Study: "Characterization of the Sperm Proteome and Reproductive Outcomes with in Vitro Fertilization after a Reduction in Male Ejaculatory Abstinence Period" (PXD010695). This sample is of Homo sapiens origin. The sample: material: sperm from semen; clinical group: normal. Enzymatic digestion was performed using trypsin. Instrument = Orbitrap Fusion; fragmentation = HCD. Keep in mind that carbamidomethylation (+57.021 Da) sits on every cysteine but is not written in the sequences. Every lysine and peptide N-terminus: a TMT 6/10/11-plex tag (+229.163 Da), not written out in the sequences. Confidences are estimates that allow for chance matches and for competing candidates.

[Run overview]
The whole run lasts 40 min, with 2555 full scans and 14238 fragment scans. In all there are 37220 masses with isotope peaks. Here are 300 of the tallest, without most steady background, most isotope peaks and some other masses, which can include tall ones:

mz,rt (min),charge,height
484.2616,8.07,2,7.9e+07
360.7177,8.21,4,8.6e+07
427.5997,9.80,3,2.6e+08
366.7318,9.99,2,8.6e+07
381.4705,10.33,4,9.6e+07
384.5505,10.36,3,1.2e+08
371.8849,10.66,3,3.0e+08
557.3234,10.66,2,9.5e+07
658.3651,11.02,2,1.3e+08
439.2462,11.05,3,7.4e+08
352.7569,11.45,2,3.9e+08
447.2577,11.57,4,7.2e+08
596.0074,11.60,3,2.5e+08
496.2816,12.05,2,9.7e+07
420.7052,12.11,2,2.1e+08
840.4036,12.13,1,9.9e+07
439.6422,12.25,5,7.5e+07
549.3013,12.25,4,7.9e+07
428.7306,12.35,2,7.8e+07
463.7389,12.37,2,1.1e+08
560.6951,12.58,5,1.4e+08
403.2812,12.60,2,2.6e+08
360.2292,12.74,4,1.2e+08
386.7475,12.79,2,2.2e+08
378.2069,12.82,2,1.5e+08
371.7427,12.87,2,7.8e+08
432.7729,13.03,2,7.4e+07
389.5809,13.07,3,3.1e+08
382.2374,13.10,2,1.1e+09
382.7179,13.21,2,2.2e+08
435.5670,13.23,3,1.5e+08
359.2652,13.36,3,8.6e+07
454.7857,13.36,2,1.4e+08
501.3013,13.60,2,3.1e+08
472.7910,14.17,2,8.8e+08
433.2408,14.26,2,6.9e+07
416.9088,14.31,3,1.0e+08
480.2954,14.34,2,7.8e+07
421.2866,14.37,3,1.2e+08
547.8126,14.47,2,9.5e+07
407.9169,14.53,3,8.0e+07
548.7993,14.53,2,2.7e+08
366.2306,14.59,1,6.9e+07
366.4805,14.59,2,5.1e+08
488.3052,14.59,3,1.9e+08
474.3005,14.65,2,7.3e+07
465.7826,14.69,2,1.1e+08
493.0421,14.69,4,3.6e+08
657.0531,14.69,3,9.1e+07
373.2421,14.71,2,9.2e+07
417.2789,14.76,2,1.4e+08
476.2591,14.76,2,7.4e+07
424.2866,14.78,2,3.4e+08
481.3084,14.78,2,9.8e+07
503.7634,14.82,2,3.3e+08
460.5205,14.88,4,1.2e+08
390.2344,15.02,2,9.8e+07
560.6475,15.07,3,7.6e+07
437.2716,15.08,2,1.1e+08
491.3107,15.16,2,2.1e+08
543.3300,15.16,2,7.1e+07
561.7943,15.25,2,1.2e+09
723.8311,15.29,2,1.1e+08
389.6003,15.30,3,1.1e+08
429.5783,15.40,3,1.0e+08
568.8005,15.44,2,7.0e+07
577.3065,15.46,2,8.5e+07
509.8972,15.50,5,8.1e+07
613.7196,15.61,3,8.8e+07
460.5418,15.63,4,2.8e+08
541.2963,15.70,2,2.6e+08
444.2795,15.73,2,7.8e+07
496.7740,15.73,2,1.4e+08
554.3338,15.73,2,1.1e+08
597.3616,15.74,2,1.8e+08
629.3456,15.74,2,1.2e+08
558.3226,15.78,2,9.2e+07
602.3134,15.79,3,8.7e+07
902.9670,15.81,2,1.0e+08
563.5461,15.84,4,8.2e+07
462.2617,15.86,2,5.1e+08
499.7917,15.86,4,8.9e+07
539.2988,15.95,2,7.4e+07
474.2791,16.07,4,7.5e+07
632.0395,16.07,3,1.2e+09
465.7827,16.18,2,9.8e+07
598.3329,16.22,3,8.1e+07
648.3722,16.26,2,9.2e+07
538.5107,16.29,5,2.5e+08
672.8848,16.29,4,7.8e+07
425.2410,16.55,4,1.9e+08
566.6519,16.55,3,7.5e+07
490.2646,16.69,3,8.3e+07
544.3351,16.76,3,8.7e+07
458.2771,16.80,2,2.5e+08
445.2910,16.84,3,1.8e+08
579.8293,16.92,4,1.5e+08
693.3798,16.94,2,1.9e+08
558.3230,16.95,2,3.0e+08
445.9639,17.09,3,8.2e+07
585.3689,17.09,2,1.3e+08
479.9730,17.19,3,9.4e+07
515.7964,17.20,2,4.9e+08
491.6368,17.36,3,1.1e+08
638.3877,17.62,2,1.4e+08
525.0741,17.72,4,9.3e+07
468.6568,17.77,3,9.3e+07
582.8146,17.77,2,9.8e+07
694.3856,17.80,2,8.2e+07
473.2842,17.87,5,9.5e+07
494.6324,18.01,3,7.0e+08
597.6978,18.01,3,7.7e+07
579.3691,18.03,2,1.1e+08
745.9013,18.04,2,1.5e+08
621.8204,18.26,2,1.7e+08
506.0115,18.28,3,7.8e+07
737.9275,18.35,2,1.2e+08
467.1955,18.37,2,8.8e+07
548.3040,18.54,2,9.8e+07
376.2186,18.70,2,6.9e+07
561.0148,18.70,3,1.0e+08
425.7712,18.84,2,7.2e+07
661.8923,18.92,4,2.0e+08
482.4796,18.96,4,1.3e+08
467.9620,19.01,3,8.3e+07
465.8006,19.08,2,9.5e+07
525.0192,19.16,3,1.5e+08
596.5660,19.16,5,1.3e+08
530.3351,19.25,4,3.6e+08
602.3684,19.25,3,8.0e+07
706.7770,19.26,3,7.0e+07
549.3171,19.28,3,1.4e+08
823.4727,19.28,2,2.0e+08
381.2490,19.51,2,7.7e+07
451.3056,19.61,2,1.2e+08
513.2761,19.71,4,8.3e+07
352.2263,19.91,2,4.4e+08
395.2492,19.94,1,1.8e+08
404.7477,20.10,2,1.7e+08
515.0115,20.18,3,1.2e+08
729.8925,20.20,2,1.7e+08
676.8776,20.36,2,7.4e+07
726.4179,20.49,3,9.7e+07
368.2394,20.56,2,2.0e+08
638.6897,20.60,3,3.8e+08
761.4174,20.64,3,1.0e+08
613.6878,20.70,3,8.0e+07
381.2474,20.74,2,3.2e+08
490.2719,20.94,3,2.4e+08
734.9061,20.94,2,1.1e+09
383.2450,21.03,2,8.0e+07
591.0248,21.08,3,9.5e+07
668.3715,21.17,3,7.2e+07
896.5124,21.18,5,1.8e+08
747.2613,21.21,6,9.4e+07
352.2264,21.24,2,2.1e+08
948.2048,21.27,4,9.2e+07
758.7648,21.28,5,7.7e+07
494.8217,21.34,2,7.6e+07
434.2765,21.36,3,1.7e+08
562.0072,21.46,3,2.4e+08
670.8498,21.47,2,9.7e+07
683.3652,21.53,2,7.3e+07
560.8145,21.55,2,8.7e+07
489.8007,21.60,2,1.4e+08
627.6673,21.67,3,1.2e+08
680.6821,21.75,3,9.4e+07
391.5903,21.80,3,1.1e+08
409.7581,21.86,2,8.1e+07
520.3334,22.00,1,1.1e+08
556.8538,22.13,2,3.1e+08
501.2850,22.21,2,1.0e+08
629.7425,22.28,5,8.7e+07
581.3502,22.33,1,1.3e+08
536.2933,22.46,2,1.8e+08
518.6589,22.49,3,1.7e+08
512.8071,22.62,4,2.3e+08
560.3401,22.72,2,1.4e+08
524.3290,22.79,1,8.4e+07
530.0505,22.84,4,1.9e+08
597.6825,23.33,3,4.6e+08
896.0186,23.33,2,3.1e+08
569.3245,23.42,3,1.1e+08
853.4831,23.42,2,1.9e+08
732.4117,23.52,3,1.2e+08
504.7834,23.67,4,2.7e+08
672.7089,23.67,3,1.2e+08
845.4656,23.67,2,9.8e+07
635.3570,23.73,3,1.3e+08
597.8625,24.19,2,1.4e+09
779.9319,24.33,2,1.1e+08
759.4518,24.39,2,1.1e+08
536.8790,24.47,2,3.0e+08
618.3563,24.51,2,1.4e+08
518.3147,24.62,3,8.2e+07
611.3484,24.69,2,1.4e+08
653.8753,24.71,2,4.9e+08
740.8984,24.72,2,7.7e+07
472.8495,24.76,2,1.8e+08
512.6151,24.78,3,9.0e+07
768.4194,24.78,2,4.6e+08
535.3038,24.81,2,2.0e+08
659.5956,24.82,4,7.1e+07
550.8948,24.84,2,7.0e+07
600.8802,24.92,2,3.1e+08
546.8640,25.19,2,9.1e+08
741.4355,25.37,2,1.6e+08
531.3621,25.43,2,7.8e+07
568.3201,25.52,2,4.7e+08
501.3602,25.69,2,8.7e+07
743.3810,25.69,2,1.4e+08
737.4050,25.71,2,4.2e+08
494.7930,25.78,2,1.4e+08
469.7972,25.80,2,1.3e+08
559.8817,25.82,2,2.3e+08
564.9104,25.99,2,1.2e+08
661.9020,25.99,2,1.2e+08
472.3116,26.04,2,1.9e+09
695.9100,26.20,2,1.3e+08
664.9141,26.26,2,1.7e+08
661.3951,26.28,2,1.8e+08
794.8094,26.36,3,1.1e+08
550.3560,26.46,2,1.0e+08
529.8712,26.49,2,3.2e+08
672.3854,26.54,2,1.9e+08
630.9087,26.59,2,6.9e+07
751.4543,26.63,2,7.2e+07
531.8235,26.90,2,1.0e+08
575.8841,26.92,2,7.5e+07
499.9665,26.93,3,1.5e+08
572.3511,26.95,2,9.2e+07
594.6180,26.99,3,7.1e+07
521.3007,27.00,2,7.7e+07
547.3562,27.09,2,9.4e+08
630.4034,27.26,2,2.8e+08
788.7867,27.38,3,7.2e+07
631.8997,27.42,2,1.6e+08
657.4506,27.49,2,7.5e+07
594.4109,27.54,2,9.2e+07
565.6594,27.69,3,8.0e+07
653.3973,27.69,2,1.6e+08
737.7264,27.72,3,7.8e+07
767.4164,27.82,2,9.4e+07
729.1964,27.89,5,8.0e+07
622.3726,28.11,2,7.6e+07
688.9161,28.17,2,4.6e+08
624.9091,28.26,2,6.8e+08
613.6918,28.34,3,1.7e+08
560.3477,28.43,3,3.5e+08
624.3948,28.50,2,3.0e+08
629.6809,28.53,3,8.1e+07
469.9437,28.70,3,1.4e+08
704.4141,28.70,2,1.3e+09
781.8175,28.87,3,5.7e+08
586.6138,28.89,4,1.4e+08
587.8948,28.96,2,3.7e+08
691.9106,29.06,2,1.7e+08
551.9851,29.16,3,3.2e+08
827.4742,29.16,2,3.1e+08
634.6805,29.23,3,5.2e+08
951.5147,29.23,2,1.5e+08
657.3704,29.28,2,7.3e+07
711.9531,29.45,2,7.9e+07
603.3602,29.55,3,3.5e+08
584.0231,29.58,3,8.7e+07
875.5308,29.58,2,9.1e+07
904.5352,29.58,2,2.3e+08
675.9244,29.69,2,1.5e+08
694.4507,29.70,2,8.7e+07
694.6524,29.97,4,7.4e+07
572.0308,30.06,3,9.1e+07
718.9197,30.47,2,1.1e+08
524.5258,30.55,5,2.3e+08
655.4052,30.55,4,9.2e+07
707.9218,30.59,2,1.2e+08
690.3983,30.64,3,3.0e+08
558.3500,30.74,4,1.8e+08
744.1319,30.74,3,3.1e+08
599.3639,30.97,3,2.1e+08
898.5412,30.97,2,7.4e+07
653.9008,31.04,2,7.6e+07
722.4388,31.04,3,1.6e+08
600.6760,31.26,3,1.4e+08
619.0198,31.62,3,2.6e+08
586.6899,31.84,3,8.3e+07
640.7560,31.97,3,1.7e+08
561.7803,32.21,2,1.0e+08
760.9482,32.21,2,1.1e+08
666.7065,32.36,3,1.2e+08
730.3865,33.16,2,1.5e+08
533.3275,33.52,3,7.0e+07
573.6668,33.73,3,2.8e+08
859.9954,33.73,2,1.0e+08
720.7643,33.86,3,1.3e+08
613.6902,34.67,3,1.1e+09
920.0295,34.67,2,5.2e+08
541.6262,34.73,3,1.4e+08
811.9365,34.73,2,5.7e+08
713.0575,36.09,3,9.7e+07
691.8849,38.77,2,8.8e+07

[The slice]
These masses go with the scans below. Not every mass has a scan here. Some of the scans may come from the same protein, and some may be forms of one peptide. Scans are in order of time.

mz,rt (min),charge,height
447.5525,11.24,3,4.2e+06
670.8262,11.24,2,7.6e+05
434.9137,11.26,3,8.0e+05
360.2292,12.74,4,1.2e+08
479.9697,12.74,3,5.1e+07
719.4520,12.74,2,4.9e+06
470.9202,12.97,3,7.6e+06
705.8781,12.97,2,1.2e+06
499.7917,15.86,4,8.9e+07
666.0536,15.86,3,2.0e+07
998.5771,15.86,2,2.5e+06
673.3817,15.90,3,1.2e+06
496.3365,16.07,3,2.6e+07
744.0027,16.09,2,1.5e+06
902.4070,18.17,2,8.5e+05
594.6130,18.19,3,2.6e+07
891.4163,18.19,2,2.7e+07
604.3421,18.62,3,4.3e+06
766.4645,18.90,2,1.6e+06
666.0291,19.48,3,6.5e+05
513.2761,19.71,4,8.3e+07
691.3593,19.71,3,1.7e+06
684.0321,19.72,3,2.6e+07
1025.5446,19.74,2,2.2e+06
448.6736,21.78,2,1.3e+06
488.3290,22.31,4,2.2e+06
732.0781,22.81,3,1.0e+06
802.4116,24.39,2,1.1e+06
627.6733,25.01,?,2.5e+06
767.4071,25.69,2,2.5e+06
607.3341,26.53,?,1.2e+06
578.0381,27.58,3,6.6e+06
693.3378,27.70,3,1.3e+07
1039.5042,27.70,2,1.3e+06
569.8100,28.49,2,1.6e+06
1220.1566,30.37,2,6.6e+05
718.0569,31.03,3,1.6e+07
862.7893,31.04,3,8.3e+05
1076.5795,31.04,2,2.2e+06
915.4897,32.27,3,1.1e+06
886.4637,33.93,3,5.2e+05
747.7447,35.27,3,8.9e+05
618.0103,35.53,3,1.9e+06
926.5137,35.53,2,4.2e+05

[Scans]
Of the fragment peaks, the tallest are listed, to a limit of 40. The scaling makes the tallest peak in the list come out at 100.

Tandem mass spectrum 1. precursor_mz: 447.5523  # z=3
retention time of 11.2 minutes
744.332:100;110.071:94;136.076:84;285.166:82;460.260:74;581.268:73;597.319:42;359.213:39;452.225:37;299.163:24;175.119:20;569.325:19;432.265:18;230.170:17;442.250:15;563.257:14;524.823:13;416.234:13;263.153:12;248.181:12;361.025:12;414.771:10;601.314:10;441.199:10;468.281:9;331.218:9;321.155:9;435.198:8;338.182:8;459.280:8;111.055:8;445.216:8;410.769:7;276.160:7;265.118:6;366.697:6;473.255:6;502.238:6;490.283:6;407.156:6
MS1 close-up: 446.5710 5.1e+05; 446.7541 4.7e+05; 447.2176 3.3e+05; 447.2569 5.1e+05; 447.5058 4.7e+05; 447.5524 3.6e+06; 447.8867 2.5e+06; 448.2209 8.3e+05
Top candidate: ETHYENYR, firm, 99%
From: Isoform 7 of Septin-4 (SEPTIN4, O43236-7) (or a close relative)
Ions assigned: 110.071 [immonium H], 136.076 [immonium Y], 175.119 [y1], 230.170 [cleaved tag], 299.163 [b3^2], 321.155 [y2-17], 331.218 [a1], 338.182 [y2], 359.213 [b1], 407.156 [int(YEN)], 432.265 [a2], 435.198 [y3-17], 441.199 [y6^2], 442.250 [b2-18], 445.216 [b5^2], 452.225 [y3], 460.260 [b2], 502.238 [b6^2], 563.257 [y4-18], 569.325 [a3], 581.268 [y4], 597.319 [b3], 744.332 [y5]

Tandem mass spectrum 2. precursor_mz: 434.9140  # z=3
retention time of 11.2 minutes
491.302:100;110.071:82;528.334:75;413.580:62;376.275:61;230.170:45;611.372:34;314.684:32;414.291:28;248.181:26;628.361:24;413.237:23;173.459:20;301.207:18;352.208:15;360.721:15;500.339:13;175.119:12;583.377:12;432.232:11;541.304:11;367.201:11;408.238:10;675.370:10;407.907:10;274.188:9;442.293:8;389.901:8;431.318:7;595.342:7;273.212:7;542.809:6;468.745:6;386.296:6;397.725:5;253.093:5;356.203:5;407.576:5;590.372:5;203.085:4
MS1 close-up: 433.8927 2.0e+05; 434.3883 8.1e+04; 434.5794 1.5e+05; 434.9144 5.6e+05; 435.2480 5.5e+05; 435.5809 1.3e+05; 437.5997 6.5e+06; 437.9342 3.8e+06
Top candidate: ALNM(ox)HDK, firm, 99%
From: Deoxyribose-phosphate aldolase (DERA, Q9Y315)
Ions assigned: 110.071 [immonium H], 230.170 [cleaved tag], 253.093 [int(HD)], 273.212 [a1], 301.207 [b1], 314.684 [y3^2], 376.275 [y1], 386.296 [a2], 413.580 [precursor-64^3], 414.291 [b2], 491.302 [y2], 500.339 [a3], 528.334 [b3], 611.372 [b4-64], 628.361 [y3], 675.370 [b4]

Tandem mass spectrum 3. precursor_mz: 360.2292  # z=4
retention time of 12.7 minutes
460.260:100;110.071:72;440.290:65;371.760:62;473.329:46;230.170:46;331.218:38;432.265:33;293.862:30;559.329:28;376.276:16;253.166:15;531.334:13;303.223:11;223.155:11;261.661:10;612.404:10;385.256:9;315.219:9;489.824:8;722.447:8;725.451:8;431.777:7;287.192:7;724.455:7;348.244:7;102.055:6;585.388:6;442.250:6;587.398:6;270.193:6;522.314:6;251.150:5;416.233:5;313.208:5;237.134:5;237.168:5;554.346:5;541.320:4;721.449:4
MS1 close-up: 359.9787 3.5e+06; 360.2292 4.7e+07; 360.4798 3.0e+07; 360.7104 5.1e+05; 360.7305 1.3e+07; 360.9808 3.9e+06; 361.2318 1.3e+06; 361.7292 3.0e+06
Top candidate: TEVHIRPK, firm, 99%
From: Cytosol aminopeptidase (LAP3, P28838)
Ions assigned: 102.055 [immonium E], 110.071 [immonium H], 223.155 [int(HI-28)], 230.170 [cleaved tag], 237.134 [int(VH)], 237.168 [y2^2], 251.150 [int(HI)], 270.193 [int(IR)], 293.862 [y5^3], 303.223 [a1], 315.219 [y3^2], 331.218 [b1], 371.760 [y4^2], 376.276 [y1], 431.777 [y5-17^2], 432.265 [a2], 440.290 [y5^2], 442.250 [b2-18], 460.260 [b2], 473.329 [y2], 489.824 [y6^2], 531.334 [a3], 541.320 [b3-18], 554.346 [y7^2], 559.329 [b3], 612.404 [y3-17]

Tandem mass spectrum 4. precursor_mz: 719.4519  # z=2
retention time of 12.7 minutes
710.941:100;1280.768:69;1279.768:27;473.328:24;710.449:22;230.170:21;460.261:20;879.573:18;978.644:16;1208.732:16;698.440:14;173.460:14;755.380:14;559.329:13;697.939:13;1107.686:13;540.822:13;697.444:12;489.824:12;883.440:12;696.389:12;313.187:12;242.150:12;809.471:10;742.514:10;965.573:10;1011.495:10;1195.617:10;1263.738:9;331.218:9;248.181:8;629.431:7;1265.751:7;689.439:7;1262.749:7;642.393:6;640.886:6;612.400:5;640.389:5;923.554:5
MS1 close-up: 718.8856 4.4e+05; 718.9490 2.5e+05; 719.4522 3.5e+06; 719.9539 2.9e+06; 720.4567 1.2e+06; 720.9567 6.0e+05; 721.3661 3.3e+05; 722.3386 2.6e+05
Same neutral mass as scan 3, in a different charge state and at about the same time. The peaks in common include scan 3's b1, b2, b3, y2 and y6^2.
Top candidate: TEVHIRPK, firm, 99%
From: Cytosol aminopeptidase (LAP3, P28838)
Ions assigned: 230.170 [cleaved tag], 331.218 [b1], 460.261 [b2], 473.328 [y2], 489.824 [y6^2], 559.329 [b3], 612.400 [y3-17], 629.431 [y3], 696.389 [b4], 710.449 [precursor-18^2], 710.941 [precursor-17^2], 742.514 [y4], 809.471 [b5], 879.573 [y5], 965.573 [b6], 978.644 [y6], 1107.686 [y7]

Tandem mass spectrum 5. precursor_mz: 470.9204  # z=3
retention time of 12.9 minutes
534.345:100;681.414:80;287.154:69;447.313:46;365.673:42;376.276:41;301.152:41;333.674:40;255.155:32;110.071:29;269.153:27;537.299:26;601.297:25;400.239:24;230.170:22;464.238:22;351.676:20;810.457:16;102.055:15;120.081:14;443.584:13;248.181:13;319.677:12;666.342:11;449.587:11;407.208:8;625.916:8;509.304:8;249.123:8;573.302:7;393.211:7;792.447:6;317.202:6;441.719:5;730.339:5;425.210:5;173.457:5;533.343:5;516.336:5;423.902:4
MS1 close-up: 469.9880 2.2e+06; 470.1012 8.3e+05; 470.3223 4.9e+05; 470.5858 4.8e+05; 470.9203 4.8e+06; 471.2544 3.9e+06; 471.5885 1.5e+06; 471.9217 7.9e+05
Top candidate: SM(ox)HEFSAK, firm, 99%
From: Phospholipid hydroperoxide glutathione peroxidase GPX4 (GPX4, P36969)
Ions assigned: 102.055 [immonium E], 110.071 [immonium H], 120.081 [immonium F], 230.170 [cleaved tag], 301.152 [b3^2], 317.202 [b1], 365.673 [b4^2], 376.276 [y1], 400.239 [b2-64], 447.313 [y2], 449.587 [precursor-64^3], 464.238 [b2], 516.336 [y3-18], 534.345 [y3], 537.299 [b3-64], 573.302 [a3], 601.297 [b3], 666.342 [b4-64], 681.414 [y4], 730.339 [b4], 792.447 [y5-18], 810.457 [y5]

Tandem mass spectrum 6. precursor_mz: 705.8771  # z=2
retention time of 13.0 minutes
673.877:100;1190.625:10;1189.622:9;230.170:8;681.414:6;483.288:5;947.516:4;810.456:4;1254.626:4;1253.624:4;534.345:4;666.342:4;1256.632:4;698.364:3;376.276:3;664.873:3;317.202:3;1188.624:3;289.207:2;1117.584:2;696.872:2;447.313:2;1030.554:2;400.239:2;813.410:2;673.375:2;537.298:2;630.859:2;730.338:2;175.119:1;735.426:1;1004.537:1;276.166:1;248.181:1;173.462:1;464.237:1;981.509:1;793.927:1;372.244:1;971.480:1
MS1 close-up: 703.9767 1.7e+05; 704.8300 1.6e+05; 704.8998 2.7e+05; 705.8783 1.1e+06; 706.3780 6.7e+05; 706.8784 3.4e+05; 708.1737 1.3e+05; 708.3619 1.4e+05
The same neutral mass as scan 5, at another charge and at about the same time. Shared peaks include scan 5's b1, b2, b4, y1, y2, y3, y4 and y5.
Top candidate: SM(ox)HEFSAK, firm, 99%
From: Phospholipid hydroperoxide glutathione peroxidase GPX4 (GPX4, P36969)
Ions assigned: 230.170 [cleaved tag], 289.207 [a1], 317.202 [b1], 376.276 [y1], 400.239 [b2-64], 447.313 [y2], 464.237 [b2], 534.345 [y3], 537.298 [b3-64], 666.342 [b4-64], 673.877 [precursor-64^2], 681.414 [y4], 696.872 [precursor-18^2], 730.338 [b4], 810.456 [y5], 813.410 [b5-64], 947.516 [y6], 971.480 [b7-64], 1030.554 [y7-64]

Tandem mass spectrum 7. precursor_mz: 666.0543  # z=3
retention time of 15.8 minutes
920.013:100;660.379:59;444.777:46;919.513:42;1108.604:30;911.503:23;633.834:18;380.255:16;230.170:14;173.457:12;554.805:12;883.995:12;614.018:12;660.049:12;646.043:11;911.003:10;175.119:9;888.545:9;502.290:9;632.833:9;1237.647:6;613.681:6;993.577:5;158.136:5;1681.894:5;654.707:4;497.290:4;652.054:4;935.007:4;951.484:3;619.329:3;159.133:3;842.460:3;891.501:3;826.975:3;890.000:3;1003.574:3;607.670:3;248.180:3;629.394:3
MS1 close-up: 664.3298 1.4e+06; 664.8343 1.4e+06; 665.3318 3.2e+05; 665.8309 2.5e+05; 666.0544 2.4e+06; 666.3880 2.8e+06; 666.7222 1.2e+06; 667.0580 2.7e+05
Top candidate: NKYEDEINKR, firm, 99%
From: Keratin, type II cytoskeletal 1 (KRT1, P04264) (or a close relative), a common contaminant
Ions assigned: 175.119 [y1], 230.170 [cleaved tag], 380.255 [y4^2], 444.777 [y5^2], 497.290 [b4^2], 502.290 [y6^2], 554.805 [b5^2], 619.329 [b6^2], 629.394 [y3-17], 660.049 [precursor-18^3], 660.379 [precursor-17^3], 826.975 [y9^2], 888.545 [y5], 993.577 [b4], 1003.574 [y6], 1108.604 [b5], 1237.647 [b6]

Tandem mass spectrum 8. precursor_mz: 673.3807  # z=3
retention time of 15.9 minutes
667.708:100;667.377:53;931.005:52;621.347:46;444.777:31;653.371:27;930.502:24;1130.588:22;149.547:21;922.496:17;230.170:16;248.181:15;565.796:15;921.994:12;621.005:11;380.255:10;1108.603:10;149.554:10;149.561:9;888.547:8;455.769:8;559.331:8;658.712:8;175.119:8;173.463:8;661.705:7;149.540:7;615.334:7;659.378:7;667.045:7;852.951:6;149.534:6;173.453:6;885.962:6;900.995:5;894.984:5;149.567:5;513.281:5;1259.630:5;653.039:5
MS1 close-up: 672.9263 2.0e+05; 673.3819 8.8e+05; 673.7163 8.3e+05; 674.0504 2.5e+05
Top candidate: NKYEDEINKR with a sodium ion in place of a proton (+21.982 Da); the site is not settled, speculative, 30%
From: Keratin, type II cytoskeletal 1 (KRT1, P04264) (or a close relative), a common contaminant, if the peptide is right
Ions assigned: 175.119 [y1], 230.170 [cleaved tag], 380.255 [y4^2], 444.777 [y5^2], 565.796 [b5^2], 667.377 [precursor-18^3], 667.708 [precursor-17^3], 888.547 [y5], 1130.588 [b5], 1259.630 [b6]

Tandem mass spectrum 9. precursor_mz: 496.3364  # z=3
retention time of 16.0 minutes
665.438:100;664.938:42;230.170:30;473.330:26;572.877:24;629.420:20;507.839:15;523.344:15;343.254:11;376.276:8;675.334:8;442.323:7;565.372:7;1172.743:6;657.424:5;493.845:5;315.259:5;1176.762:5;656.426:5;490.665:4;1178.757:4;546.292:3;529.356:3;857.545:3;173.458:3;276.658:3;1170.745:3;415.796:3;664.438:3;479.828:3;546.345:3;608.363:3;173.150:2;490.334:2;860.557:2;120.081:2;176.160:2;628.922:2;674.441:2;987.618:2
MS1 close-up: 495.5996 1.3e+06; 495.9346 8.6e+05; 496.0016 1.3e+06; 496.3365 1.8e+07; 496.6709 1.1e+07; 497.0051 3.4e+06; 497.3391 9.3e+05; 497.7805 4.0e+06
Top candidate: LVSQKPK, firm, 99%
From: Glucosidase 2 subunit beta (PRKCSH, P14314)
Ions assigned: 230.170 [cleaved tag], 315.259 [a1], 343.254 [b1], 376.276 [y1], 415.796 [y3^2], 442.323 [b2], 473.330 [y2], 479.828 [y4^2], 490.334 [precursor-18^3], 490.665 [precursor-17^3], 507.839 [b5^2], 523.344 [y5^2], 529.356 [b3], 572.877 [y6^2]

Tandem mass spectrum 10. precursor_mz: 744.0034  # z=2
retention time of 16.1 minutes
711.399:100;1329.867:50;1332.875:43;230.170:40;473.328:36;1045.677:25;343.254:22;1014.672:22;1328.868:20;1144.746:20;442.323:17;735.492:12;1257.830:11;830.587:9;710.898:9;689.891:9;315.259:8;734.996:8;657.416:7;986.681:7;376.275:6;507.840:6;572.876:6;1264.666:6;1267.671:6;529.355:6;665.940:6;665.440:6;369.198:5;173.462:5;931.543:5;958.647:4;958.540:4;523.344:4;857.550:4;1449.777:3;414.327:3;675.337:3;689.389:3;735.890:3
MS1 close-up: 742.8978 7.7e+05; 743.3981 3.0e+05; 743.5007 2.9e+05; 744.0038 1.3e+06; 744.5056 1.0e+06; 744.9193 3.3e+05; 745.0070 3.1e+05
Same neutral mass as scan 9, in a different charge state and at about the same time. Shared peaks include that scan's b1, b2, b3, b5^2, y1, y2, y5^2 and y6^2.
Top candidate: LVSQKPK, firm, 99%
From: Glucosidase 2 subunit beta (PRKCSH, P14314)
Ions assigned: 230.170 [cleaved tag], 315.259 [a1], 343.254 [b1], 376.275 [y1], 414.327 [a2], 442.323 [b2], 473.328 [y2], 507.840 [b5^2], 523.344 [y5^2], 529.355 [b3], 572.876 [y6^2], 657.416 [b4], 734.996 [precursor-18^2], 735.492 [precursor-17^2], 830.587 [y3], 958.647 [y4], 986.681 [a5], 1014.672 [b5], 1045.677 [y5], 1144.746 [y6]

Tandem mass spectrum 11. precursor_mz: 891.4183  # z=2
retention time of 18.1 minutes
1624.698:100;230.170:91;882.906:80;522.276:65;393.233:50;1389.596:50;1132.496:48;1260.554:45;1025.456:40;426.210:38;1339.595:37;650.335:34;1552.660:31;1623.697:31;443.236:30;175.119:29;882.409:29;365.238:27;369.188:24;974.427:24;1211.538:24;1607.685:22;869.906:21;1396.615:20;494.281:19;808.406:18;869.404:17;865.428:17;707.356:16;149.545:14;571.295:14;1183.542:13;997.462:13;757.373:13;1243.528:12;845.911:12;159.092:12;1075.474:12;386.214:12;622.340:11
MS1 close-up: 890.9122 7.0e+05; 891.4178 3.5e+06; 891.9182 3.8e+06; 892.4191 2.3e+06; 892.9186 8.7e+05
Top candidate: YEQGTGCWQGPNR, firm, 99%
From: Glucosidase 2 subunit beta (PRKCSH, P14314)
Ions assigned: 159.092 [immonium W], 175.119 [y1], 230.170 [cleaved tag], 365.238 [a1], 369.188 [y3-17], 386.214 [y3], 393.233 [b1], 426.210 [y4-17], 443.236 [y4], 494.281 [a2], 522.276 [b2], 571.295 [y5], 622.340 [a3], 650.335 [b3], 707.356 [b4], 757.373 [y6], 808.406 [b5], 865.428 [b6], 882.409 [precursor-18^2], 882.906 [precursor-17^2], 974.427 [y8], 997.462 [a7], 1025.456 [b7], 1075.474 [y9], 1132.496 [y10], 1183.542 [a8], 1211.538 [b8], 1243.528 [y11-17], 1260.554 [y11], 1339.595 [b9], 1389.596 [y12], 1396.615 [b10]

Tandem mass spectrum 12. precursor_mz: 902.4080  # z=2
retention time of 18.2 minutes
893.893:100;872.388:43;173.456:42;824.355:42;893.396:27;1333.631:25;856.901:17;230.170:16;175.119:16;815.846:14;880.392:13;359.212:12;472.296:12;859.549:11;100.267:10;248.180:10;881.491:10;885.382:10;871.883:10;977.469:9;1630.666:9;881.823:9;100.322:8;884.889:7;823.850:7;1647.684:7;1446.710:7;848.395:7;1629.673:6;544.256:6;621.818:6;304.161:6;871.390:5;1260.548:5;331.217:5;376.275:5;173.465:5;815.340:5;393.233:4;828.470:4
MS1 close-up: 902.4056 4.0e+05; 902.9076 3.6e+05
Top candidate: YEQGTGCWQGPNR + a sodium ion in place of a proton (+21.982 Da) (site open), speculative, 30%
From: Glucosidase 2 subunit beta (PRKCSH, P14314), if the peptide is right
Ions assigned: 175.119 [y1], 230.170 [cleaved tag], 393.233 [b1], 544.256 [b2], 893.396 [precursor-18^2], 893.893 [precursor-17^2], 1260.548 [y11], 1629.673 [b12], 1630.666 [b12 isotope]

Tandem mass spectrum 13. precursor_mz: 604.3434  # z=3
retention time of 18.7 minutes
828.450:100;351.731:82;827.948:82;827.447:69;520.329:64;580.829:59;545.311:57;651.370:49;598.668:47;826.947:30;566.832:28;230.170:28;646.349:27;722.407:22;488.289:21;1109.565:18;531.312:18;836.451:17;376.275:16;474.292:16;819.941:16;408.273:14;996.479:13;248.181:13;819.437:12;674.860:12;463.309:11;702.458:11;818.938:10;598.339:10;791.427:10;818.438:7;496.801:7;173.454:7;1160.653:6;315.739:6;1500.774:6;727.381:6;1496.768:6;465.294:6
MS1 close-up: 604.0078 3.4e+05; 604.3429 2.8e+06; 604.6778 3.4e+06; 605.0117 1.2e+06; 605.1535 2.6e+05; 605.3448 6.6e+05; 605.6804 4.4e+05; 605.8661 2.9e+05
Top candidate: KDICNAMGSK, firm, 99%
From: Cilia- and flagella-associated protein 43 (CFAP43, Q8NDM7)
Ions assigned: 230.170 [cleaved tag], 351.731 [b2^2], 376.275 [y1], 408.273 [b3^2], 463.309 [y2], 488.289 [b4^2], 520.329 [y3], 545.311 [b5^2], 580.829 [b6^2], 598.339 [precursor-18^3], 598.668 [precursor-17^3], 646.349 [b7^2], 651.370 [y4], 674.860 [b8^2], 702.458 [b2], 722.407 [y5], 818.438 [y6-18], 836.451 [y6], 996.479 [y7], 1109.565 [y8], 1160.653 [b6]

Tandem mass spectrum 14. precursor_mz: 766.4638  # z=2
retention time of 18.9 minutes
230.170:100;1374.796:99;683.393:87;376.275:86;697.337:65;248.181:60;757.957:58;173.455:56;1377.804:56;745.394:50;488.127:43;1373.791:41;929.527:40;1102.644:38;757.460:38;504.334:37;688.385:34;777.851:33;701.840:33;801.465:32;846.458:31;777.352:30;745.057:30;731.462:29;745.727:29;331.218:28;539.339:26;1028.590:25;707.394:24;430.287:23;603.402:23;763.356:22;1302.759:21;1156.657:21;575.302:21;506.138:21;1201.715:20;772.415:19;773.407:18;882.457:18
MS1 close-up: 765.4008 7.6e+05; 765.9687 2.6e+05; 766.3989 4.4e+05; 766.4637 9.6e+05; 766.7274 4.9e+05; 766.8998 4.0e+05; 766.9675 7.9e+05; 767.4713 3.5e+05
Top candidate: TVGSNIQVQK, firm, 99%
From: Oligophrenin-1 (OPHN1, O60890)
Ions assigned: 230.170 [cleaved tag], 331.218 [b1], 376.275 [y1], 430.287 [b2], 504.334 [y2], 603.402 [y3], 688.385 [b5], 731.462 [y4], 757.460 [precursor-18^2], 757.957 [precursor-17^2], 801.465 [b6], 929.527 [b7], 1028.590 [b8], 1102.644 [y8], 1156.657 [b9], 1201.715 [y9]

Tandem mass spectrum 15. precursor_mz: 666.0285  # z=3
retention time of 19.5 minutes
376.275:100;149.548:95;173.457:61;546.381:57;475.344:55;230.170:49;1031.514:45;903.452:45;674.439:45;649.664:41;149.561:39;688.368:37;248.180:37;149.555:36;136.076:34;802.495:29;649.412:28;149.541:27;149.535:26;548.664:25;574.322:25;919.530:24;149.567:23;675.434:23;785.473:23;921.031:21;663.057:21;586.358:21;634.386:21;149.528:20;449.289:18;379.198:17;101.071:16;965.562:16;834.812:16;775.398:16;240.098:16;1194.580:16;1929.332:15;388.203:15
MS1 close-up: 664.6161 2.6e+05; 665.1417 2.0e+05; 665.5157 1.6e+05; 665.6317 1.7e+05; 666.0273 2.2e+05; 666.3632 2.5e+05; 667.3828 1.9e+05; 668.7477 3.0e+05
Top candidate: ICANSQQYQQAVK, firm, 99%
From: Periplakin (PPL, O60437)
Ions assigned: 101.071 [immonium Q], 136.076 [immonium Y], 230.170 [cleaved tag], 376.275 [y1], 475.344 [y2], 546.381 [y3], 574.322 [b3], 674.439 [y4], 688.368 [b4], 775.398 [b5], 785.473 [y5-17], 802.495 [y5], 903.452 [b6], 965.562 [y6], 1031.514 [b7], 1194.580 [b8]

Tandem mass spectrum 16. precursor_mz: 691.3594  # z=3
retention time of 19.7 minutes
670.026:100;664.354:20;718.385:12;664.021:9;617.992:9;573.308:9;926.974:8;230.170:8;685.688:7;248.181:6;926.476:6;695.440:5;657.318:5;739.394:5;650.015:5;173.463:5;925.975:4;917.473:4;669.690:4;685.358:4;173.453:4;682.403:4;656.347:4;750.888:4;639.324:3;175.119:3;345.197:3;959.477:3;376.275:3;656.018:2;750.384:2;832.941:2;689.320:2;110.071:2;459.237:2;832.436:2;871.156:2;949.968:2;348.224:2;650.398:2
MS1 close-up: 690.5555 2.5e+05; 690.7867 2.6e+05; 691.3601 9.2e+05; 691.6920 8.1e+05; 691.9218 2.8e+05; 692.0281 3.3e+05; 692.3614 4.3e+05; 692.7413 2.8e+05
Top candidate: DIDGHM(ox)VNLDKYR, carrying a sodium ion in place of a proton (+21.982 Da) at an undetermined site, tentative, 40%
From: Phospholipid hydroperoxide glutathione peroxidase GPX4 (GPX4, P36969), if the peptide is right
Ions assigned: 110.071 [immonium H], 175.119 [y1], 230.170 [cleaved tag], 345.197 [b1], 348.224 [y3^2], 573.308 [b3], 670.026 [precursor-64^3], 685.358 [precursor-18^3], 685.688 [precursor-17^3], 689.320 [b10^2], 695.440 [y3], 718.385 [y10-64^2], 750.384 [y10^2], 750.888 [y10^2 isotope]

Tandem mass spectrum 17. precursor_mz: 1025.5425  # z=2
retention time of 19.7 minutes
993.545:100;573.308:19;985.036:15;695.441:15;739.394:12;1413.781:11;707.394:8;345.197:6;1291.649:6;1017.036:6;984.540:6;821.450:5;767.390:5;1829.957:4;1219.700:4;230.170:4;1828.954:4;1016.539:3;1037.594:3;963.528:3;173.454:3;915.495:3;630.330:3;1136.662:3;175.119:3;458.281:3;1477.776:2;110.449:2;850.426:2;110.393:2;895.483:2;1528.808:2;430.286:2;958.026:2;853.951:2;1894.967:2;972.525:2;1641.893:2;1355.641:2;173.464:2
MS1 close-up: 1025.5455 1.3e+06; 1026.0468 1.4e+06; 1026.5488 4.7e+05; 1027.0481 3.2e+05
Top candidate: DIDGHM(ox)VNLDKYR, firm, 99%
From: Phospholipid hydroperoxide glutathione peroxidase GPX4 (GPX4, P36969)
Ions assigned: 175.119 [y1], 230.170 [cleaved tag], 345.197 [b1], 430.286 [a2], 458.281 [b2], 573.308 [b3], 630.330 [b4], 695.441 [y3], 707.394 [y10-64^2], 739.394 [y10^2], 767.390 [b5], 850.426 [b6-64], 993.545 [precursor-64^2], 1016.539 [precursor-18^2], 1017.036 [precursor-17^2], 1037.594 [y6], 1136.662 [y7], 1219.700 [y8-64], 1291.649 [b10-64], 1355.641 [b10], 1413.781 [y10-64], 1477.776 [y10], 1528.808 [y11-64], 1641.893 [y12-64]

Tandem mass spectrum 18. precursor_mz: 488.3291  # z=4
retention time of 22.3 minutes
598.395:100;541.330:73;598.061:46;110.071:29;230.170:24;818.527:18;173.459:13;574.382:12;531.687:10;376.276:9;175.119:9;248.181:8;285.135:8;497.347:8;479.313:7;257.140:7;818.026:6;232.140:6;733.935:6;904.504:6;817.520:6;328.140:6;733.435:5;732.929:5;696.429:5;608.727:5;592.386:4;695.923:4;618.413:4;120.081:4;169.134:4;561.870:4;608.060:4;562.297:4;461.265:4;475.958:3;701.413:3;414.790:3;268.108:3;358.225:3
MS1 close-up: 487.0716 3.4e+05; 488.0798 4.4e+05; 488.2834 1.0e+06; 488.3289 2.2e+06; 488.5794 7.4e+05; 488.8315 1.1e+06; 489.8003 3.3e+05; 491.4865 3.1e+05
Top candidate: QKLEFLKK, good, 90%
From: Transmembrane 9 superfamily member 2 (TM9SF2, Q99805)
Ions assigned: 120.081 [immonium F], 230.170 [cleaved tag], 358.225 [b1], 376.276 [y1], 414.790 [b3^2], 479.313 [b4^2], 497.347 [y4^2], 531.687 [y7^3], 561.870 [y5^2], 618.413 [y6^2]

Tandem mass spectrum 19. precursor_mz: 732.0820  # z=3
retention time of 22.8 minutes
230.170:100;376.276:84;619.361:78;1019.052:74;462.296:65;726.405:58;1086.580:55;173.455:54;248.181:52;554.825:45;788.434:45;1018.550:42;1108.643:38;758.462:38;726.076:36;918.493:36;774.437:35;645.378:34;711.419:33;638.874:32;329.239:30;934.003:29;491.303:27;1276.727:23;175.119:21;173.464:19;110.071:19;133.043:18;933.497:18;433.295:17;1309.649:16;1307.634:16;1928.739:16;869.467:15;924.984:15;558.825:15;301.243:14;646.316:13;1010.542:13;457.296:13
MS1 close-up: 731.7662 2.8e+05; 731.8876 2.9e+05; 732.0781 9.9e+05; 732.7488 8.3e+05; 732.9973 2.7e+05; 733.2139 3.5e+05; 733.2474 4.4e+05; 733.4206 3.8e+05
Top candidate: unidentified

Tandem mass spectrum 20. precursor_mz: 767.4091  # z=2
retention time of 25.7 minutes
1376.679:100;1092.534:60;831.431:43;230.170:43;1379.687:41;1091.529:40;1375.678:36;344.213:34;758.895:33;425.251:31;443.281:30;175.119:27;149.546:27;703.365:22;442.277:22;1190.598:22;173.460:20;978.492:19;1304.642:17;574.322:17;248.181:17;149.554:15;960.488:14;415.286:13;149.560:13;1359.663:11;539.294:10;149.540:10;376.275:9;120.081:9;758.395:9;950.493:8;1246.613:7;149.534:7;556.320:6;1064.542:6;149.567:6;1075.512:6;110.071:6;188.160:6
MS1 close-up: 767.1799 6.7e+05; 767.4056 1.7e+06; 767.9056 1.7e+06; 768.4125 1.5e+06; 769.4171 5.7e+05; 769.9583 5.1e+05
Top candidate: NVMEQFNPGLR, firm, 99%
From: BAR/IMD domain-containing adapter protein 2-like 1 (BAIAP2L1, Q9UHR4)
Ions assigned: 120.081 [immonium F], 175.119 [y1], 230.170 [cleaved tag], 344.213 [b1], 415.286 [a2], 425.251 [y4-17], 442.277 [y4], 443.281 [b2], 539.294 [y5-17], 556.320 [y5], 574.322 [b3], 703.365 [b4], 758.395 [precursor-18^2], 758.895 [precursor-17^2], 831.431 [b5], 950.493 [a6], 960.488 [y8], 978.492 [b6], 1064.542 [a7], 1075.512 [b7-17], 1091.529 [y9], 1092.534 [b7], 1190.598 [y10], 1246.613 [b9]

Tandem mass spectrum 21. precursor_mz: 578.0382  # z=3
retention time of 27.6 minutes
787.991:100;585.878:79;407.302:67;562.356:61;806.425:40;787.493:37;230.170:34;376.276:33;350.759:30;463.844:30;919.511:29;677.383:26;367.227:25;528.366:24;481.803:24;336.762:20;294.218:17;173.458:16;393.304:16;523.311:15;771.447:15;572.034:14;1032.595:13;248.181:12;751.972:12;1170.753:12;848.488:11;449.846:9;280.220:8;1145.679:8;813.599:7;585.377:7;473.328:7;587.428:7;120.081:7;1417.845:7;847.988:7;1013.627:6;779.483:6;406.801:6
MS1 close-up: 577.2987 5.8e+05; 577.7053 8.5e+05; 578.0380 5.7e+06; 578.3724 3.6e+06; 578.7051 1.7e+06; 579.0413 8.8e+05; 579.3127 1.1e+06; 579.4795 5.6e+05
Top candidate: KILIEDWK, firm, 99%
From: Glucosidase 2 subunit beta (PRKCSH, P14314)
Ions assigned: 230.170 [cleaved tag], 294.218 [b1^2], 350.759 [b2^2], 376.276 [y1], 407.302 [b3^2], 463.844 [b4^2], 528.366 [b5^2], 562.356 [y2], 572.034 [precursor-18^3], 585.878 [b6^2], 587.428 [b1], 677.383 [y3], 806.425 [y4], 813.599 [b3], 919.511 [y5], 1032.595 [y6], 1145.679 [y7], 1170.753 [b6]

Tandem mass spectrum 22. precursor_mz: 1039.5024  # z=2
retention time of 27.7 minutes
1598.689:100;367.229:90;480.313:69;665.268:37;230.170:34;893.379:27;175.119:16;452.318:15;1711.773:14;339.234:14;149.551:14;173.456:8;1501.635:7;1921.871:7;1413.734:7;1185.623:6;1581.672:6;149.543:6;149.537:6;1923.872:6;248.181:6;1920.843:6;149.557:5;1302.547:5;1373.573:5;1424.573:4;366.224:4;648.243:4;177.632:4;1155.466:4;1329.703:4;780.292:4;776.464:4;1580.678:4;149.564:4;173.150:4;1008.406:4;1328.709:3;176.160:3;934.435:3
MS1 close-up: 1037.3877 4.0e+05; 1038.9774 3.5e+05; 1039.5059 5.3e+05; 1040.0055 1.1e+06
Top candidate: HIPGAAFFDIDQCSDR, firm, 99%
From: 3-mercaptopyruvate sulfurtransferase (MPST, P25325)
Ions assigned: 175.119 [y1], 230.170 [cleaved tag], 339.234 [a1], 367.229 [b1], 452.318 [a2], 480.313 [b2], 648.243 [y5-17], 665.268 [y5], 776.464 [b6], 780.292 [y6], 893.379 [y7], 1008.406 [y8], 1155.466 [y9], 1185.623 [b9], 1302.547 [y10], 1373.573 [y11], 1413.734 [b11], 1501.635 [y13], 1580.678 [y14-18], 1581.672 [y14-17], 1598.689 [y14], 1711.773 [y15]

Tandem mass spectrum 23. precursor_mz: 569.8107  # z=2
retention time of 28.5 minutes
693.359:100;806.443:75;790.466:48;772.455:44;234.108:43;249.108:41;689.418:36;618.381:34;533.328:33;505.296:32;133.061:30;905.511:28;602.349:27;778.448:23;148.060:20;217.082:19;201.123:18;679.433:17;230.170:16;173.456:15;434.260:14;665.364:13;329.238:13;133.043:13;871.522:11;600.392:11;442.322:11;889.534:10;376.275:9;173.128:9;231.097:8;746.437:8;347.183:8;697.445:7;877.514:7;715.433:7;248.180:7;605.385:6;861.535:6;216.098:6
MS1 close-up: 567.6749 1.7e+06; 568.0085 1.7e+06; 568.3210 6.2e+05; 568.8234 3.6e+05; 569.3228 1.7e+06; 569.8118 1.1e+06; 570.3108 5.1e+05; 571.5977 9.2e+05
Top candidate: GFVCIVTN, firm, 99%
From: Phospholipid hydroperoxide glutathione peroxidase GPX4 (GPX4, P36969)
Ions assigned: 133.043 [immonium C(cam)], 133.061 [y1], 216.098 [y2-18], 217.082 [y2-17], 230.170 [cleaved tag], 234.108 [y2], 434.260 [b2], 533.328 [b3], 665.364 [a4], 693.359 [b4], 778.448 [a5], 806.443 [b5], 877.514 [a6], 905.511 [b6]

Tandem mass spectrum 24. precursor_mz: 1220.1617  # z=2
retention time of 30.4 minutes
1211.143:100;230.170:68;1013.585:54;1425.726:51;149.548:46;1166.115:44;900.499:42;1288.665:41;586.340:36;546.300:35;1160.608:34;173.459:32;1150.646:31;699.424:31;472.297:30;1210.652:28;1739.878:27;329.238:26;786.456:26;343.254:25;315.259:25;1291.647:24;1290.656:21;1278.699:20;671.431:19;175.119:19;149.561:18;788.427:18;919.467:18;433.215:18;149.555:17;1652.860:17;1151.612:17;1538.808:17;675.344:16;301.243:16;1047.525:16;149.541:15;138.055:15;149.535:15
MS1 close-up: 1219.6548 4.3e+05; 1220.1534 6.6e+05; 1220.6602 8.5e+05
Top candidate: IENLSNLHQLQMLELGSNR isolated at M+1, firm, 99%
From: Protein phosphatase 1 regulatory subunit 7 (PPP1R7, Q15435)
Ions assigned: 175.119 [y1], 230.170 [cleaved tag], 315.259 [a1], 343.254 [b1], 433.215 [y4], 472.297 [b2], 546.300 [y5], 586.340 [b3], 671.431 [a4], 675.344 [y6], 699.424 [b4], 786.456 [b5], 788.427 [y7], 900.499 [b6], 919.467 [y8], 1013.585 [b7], 1047.525 [y9], 1150.646 [b8], 1160.608 [y10], 1210.652 [precursor-18^2], 1211.143 [precursor-17^2], 1278.699 [b9], 1288.665 [y11], 1425.726 [y12], 1538.808 [y13], 1652.860 [y14], 1739.878 [y15]

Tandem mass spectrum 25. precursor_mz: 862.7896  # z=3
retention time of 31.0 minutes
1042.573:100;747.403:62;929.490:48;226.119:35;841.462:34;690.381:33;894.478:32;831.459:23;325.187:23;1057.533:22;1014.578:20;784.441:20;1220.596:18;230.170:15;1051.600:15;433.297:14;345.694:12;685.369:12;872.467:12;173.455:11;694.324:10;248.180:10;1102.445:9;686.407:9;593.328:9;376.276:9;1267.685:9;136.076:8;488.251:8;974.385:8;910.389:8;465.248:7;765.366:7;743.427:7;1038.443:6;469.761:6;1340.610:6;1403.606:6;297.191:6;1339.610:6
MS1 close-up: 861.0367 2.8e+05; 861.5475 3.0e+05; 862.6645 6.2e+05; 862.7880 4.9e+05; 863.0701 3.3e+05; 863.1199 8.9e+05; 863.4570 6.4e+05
Top candidate: QLGSAGEGLPQVYYFGPCGK, firm, 99%
From: Casein kinase I isoform gamma-1 (CSNK1G1, Q9HCP0)
Ions assigned: 136.076 [immonium Y], 226.119 [int(PQ)], 230.170 [cleaved tag], 325.187 [int(PQV)], 345.694 [y4^2], 376.276 [y1], 433.297 [y2], 488.251 [int(PQVY)], 593.328 [y3], 686.407 [b5], 690.381 [y4], 743.427 [b6], 747.403 [y5], 872.467 [b7], 894.478 [y6], 929.490 [b8], 1014.578 [a9], 1042.573 [b9], 1057.533 [y7], 1220.596 [y8], 1267.685 [b11]

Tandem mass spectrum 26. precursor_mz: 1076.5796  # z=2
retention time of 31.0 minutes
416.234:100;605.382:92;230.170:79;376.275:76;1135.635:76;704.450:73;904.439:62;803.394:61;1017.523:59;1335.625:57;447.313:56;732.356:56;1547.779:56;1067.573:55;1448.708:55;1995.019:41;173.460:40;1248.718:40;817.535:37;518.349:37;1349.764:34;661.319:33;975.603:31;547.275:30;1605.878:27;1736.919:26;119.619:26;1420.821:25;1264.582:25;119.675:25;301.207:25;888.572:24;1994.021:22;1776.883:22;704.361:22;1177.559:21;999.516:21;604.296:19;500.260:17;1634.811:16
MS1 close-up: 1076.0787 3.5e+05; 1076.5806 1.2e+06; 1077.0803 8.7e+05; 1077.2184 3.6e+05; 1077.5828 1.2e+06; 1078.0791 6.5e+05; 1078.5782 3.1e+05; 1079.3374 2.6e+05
Top candidate: ADMGGAATICSAIVSAAK, firm, 99%
From: Cytosol aminopeptidase (LAP3, P28838)
Ions assigned: 230.170 [cleaved tag], 301.207 [b1], 376.275 [y1], 416.234 [b2], 447.313 [y2], 518.349 [y3], 547.275 [b3], 604.296 [b4], 605.382 [y4], 661.319 [b5], 704.361 [a6], 704.450 [y5], 732.356 [b6], 803.394 [b7], 817.535 [y6], 888.572 [y7], 904.439 [b8], 975.603 [y8], 999.516 [b9-18], 1017.523 [b9], 1067.573 [precursor-18^2], 1135.635 [y9], 1177.559 [b10], 1248.718 [y10], 1264.582 [b11], 1335.625 [b12], 1349.764 [y11], 1448.708 [b13], 1547.779 [b14], 1605.878 [y15], 1634.811 [b15], 1736.919 [y16], 1776.883 [b17]

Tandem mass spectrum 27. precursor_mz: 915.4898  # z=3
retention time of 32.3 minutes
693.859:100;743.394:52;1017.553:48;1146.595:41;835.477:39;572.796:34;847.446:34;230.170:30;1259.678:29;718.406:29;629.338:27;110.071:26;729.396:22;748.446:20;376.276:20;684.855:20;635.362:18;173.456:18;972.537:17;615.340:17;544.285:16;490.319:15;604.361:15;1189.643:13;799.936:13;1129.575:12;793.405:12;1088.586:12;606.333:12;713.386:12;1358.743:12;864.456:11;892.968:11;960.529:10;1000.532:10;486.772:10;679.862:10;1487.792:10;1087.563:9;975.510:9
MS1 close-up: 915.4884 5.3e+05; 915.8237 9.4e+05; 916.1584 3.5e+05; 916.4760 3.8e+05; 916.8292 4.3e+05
Top candidate: ELYLSHN(deam)GIEVIEGLENNNK, firm, 99%
From: Protein phosphatase 1 regulatory subunit 7 (PPP1R7, Q15435)
Ions assigned: 110.071 [immonium H], 230.170 [cleaved tag], 376.276 [y1], 486.772 [b6^2], 490.319 [y2], 544.285 [b7^2], 572.796 [b8^2], 604.361 [y3], 629.338 [b9^2], 635.362 [b3], 684.855 [b10-18^2], 693.859 [b10^2], 718.406 [y4], 743.394 [b11^2], 748.446 [b4], 799.936 [b12^2], 835.477 [b5], 847.446 [y5], 864.456 [b13^2], 892.968 [b14^2], 960.529 [y6], 972.537 [b6], 1000.532 [y7-17], 1017.553 [y7], 1087.563 [b7], 1129.575 [y8-17], 1146.595 [y8], 1259.678 [y9], 1358.743 [y10], 1487.792 [y11]

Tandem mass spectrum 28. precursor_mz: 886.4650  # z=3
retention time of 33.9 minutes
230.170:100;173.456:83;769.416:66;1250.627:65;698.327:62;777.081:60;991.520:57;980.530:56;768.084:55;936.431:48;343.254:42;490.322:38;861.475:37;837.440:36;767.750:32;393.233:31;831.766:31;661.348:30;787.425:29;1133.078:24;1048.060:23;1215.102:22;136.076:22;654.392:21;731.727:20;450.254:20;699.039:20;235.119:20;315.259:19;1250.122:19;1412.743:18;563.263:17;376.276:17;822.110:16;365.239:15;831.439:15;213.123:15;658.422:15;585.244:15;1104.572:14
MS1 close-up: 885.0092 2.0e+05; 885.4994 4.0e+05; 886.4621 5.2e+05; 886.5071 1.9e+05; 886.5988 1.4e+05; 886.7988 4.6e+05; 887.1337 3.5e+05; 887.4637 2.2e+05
Top candidate: YGPMEEPLVIEKDLPHYF with a sodium ion in place of a proton (+21.982 Da) (unlocalised), tentative, 40%
From: Phospholipid hydroperoxide glutathione peroxidase GPX4 (GPX4, P36969), if the peptide is right
Ions assigned: 136.076 [immonium Y], 230.170 [cleaved tag], 365.239 [a1], 393.233 [b1], 450.254 [b2], 563.263 [y4], 861.475 [y12^2], 936.431 [b6], 991.520 [b13^2], 1048.060 [b14^2], 1104.572 [y16^2], 1133.078 [y17^2], 1412.743 [y9]

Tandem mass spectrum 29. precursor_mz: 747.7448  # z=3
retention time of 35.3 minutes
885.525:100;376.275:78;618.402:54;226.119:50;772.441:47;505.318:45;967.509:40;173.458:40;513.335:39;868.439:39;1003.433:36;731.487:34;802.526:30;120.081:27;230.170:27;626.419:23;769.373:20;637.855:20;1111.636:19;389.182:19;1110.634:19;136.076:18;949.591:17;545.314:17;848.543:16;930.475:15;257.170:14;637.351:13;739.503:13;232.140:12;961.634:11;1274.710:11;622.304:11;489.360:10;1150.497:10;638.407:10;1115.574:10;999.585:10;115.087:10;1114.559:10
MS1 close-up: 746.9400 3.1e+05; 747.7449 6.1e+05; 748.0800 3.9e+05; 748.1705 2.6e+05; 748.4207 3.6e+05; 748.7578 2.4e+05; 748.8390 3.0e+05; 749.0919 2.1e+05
Top candidate: YNDFVVFQEMLLHK, firm, 99%
From: Sorting nexin-8 (SNX8, Q9Y5X2)
Ions assigned: 120.081 [immonium F], 136.076 [immonium Y], 230.170 [cleaved tag], 257.170 [y2^2], 376.275 [y1], 513.335 [y2], 622.304 [b3], 626.419 [y3], 637.855 [y8^2], 739.503 [y4], 769.373 [b4], 868.439 [b5], 967.509 [b6], 999.585 [y6], 1274.710 [y8]

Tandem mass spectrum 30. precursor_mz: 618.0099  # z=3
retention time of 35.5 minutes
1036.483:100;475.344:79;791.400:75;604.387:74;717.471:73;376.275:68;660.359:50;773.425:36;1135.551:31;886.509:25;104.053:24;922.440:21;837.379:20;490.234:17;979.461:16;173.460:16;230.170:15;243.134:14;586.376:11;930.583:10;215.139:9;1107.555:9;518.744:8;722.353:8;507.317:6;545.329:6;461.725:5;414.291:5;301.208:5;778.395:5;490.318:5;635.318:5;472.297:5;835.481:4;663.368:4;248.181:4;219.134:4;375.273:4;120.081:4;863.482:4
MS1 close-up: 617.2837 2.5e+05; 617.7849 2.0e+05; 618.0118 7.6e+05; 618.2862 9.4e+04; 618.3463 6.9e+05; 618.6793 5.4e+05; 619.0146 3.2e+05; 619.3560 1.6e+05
Top candidate: ALMDMMGGVLEVK, firm, 99%
From: Cilia- and flagella-associated protein 43 (CFAP43, Q8NDM7)
Ions assigned: 104.053 [immonium M], 215.139 [int(LE-28)], 230.170 [cleaved tag], 243.134 [int(LE)], 301.208 [b1], 376.275 [y1], 414.291 [b2], 475.344 [y2], 545.329 [b3], 586.376 [y3-18], 604.387 [y3], 660.359 [b4], 717.471 [y4], 791.400 [b5], 922.440 [b6], 930.583 [y7], 979.461 [b7], 1036.483 [b8], 1107.555 [a9], 1135.551 [b9]

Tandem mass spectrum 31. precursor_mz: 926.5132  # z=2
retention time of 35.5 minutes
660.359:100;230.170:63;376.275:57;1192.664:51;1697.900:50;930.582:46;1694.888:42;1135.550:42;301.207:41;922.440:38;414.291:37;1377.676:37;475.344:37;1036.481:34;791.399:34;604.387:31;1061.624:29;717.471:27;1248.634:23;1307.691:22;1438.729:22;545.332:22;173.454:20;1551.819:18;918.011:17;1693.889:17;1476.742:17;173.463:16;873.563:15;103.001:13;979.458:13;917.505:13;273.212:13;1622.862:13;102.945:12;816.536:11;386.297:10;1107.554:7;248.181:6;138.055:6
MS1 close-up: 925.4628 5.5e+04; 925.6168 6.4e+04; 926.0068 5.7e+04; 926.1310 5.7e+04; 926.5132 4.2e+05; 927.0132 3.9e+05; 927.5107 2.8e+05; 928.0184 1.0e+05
Same neutral mass as scan 30, in a different charge state and at about the same time. Recurring here: that scan's b7, b8, b9, y1, y2, y3, y4 and y7.
Top candidate: ALMDMMGGVLEVK, firm, 99%
From: Cilia- and flagella-associated protein 43 (CFAP43, Q8NDM7)
Ions assigned: 230.170 [cleaved tag], 273.212 [a1], 301.207 [b1], 376.275 [y1], 386.297 [a2], 414.291 [b2], 475.344 [y2], 545.332 [b3], 604.387 [y3], 660.359 [b4], 717.471 [y4], 791.399 [b5], 816.536 [y5], 873.563 [y6], 917.505 [precursor-18^2], 918.011 [precursor-18^2 isotope], 922.440 [b6], 930.582 [y7], 979.458 [b7], 1036.481 [b8], 1061.624 [y8], 1107.554 [a9], 1135.550 [b9], 1192.664 [y9], 1248.634 [b10], 1307.691 [y10], 1377.676 [b11], 1438.729 [y11], 1476.742 [b12], 1551.819 [y12]

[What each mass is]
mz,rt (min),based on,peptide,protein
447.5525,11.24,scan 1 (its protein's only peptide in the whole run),ETHYENYR,SEPTIN4 (or a close relative) (rests on one peptide)
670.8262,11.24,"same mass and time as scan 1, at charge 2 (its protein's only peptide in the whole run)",ETHYENYR,SEPTIN4 (or a close relative) (rests on one peptide)
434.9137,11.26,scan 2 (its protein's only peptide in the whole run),ALNM(ox)HDK,DERA (rests on one peptide)
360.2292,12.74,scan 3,TEVHIRPK,LAP3
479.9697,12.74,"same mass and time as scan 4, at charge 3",TEVHIRPK,LAP3
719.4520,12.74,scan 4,TEVHIRPK,LAP3
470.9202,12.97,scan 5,SM(ox)HEFSAK,GPX4
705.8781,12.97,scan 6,SM(ox)HEFSAK,GPX4
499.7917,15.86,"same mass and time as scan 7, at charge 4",NKYEDEINKR,"KRT1 (or a close relative), a contaminant"
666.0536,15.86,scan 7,NKYEDEINKR,"KRT1 (or a close relative), a contaminant"
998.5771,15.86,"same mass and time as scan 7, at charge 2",NKYEDEINKR,"KRT1 (or a close relative), a contaminant"
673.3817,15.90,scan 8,"NKYEDEINKR, carrying a sodium ion in place of a proton (+21.982 Da) at an undetermined site (only a guess)","KRT1 (or a close relative), a contaminant, if the peptide is right"
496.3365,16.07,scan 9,LVSQKPK,PRKCSH
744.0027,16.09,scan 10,LVSQKPK,PRKCSH
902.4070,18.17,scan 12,"YEQGTGCWQGPNR and a sodium ion in place of a proton (+21.982 Da), position not fixed by the fragments (only a guess)","PRKCSH, if the peptide is right"
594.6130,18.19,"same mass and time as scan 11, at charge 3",YEQGTGCWQGPNR,PRKCSH
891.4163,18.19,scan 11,YEQGTGCWQGPNR,PRKCSH
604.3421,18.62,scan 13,KDICNAMGSK,CFAP43
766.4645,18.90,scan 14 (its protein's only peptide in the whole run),TVGSNIQVQK,OPHN1 (rests on one peptide)
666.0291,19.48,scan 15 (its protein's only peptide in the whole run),ICANSQQYQQAVK,PPL (rests on one peptide)
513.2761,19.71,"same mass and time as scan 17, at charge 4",DIDGHM(ox)VNLDKYR,GPX4
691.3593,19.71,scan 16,DIDGHM(ox)VNLDKYR with a sodium ion in place of a proton (+21.982 Da) (unlocalised) (only a guess),"GPX4, if the peptide is right"
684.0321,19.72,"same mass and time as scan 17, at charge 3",DIDGHM(ox)VNLDKYR,GPX4
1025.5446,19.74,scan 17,DIDGHM(ox)VNLDKYR,GPX4
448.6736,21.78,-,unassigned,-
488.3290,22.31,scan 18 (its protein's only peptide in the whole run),QKLEFLKK,TM9SF2 (rests on one peptide)
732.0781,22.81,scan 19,unassigned,-
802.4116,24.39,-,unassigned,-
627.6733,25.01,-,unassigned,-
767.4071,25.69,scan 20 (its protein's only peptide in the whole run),NVMEQFNPGLR,BAIAP2L1 (rests on one peptide)
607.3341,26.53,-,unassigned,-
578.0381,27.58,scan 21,KILIEDWK,PRKCSH
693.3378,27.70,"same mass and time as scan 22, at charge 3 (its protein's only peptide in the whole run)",HIPGAAFFDIDQCSDR,MPST (rests on one peptide)
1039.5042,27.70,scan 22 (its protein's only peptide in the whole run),HIPGAAFFDIDQCSDR,MPST (rests on one peptide)
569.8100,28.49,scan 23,GFVCIVTN,GPX4
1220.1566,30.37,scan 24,IENLSNLHQLQMLELGSNR isolated at M+1,PPP1R7
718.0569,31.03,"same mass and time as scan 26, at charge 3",ADMGGAATICSAIVSAAK,LAP3
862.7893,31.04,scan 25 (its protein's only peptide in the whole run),QLGSAGEGLPQVYYFGPCGK,CSNK1G1 (rests on one peptide)
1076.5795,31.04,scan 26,ADMGGAATICSAIVSAAK,LAP3
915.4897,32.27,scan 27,ELYLSHN(deam)GIEVIEGLENNNK,PPP1R7
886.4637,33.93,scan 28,YGPMEEPLVIEKDLPHYF with a sodium ion in place of a proton (+21.982 Da) (unlocalised) (only a guess),"GPX4, if the peptide is right"
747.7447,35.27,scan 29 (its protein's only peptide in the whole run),YNDFVVFQEMLLHK,SNX8 (rests on one peptide)
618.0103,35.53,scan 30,ALMDMMGGVLEVK,CFAP43
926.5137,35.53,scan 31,ALMDMMGGVLEVK,CFAP43

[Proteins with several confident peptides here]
- Scans 3, 4 and 26: 2 peptides of Cytosol aminopeptidase (LAP3, P28838). These scans cover residues 230-237 and 304-321 of its 519 residues.
- Scans 5, 6, 17 and 23: 3 peptides of Phospholipid hydroperoxide glutathione peroxidase GPX4 (GPX4, P36969). These scans cover residues 40-68 of its 197 residues. Scans 16 and 28 may belong here too.
- Scans 9, 10, 11 and 21: 3 peptides of Glucosidase 2 subunit beta (PRKCSH, P14314). These scans cover residues 142-149, 432-438 and 465-477 of its 528 residues. Scan 12 may belong here too.
- Scans 13, 30 and 31: 2 peptides of Cilia- and flagella-associated protein 43 (CFAP43, Q8NDM7). These scans cover residues 1119-1131 and 1604-1613 of its 1665 residues.
- Scans 24 and 27: 2 peptides of Protein phosphatase 1 regulatory subunit 7 (PPP1R7, Q15435). These scans cover residues 179-197 and 256-275 of its 360 residues.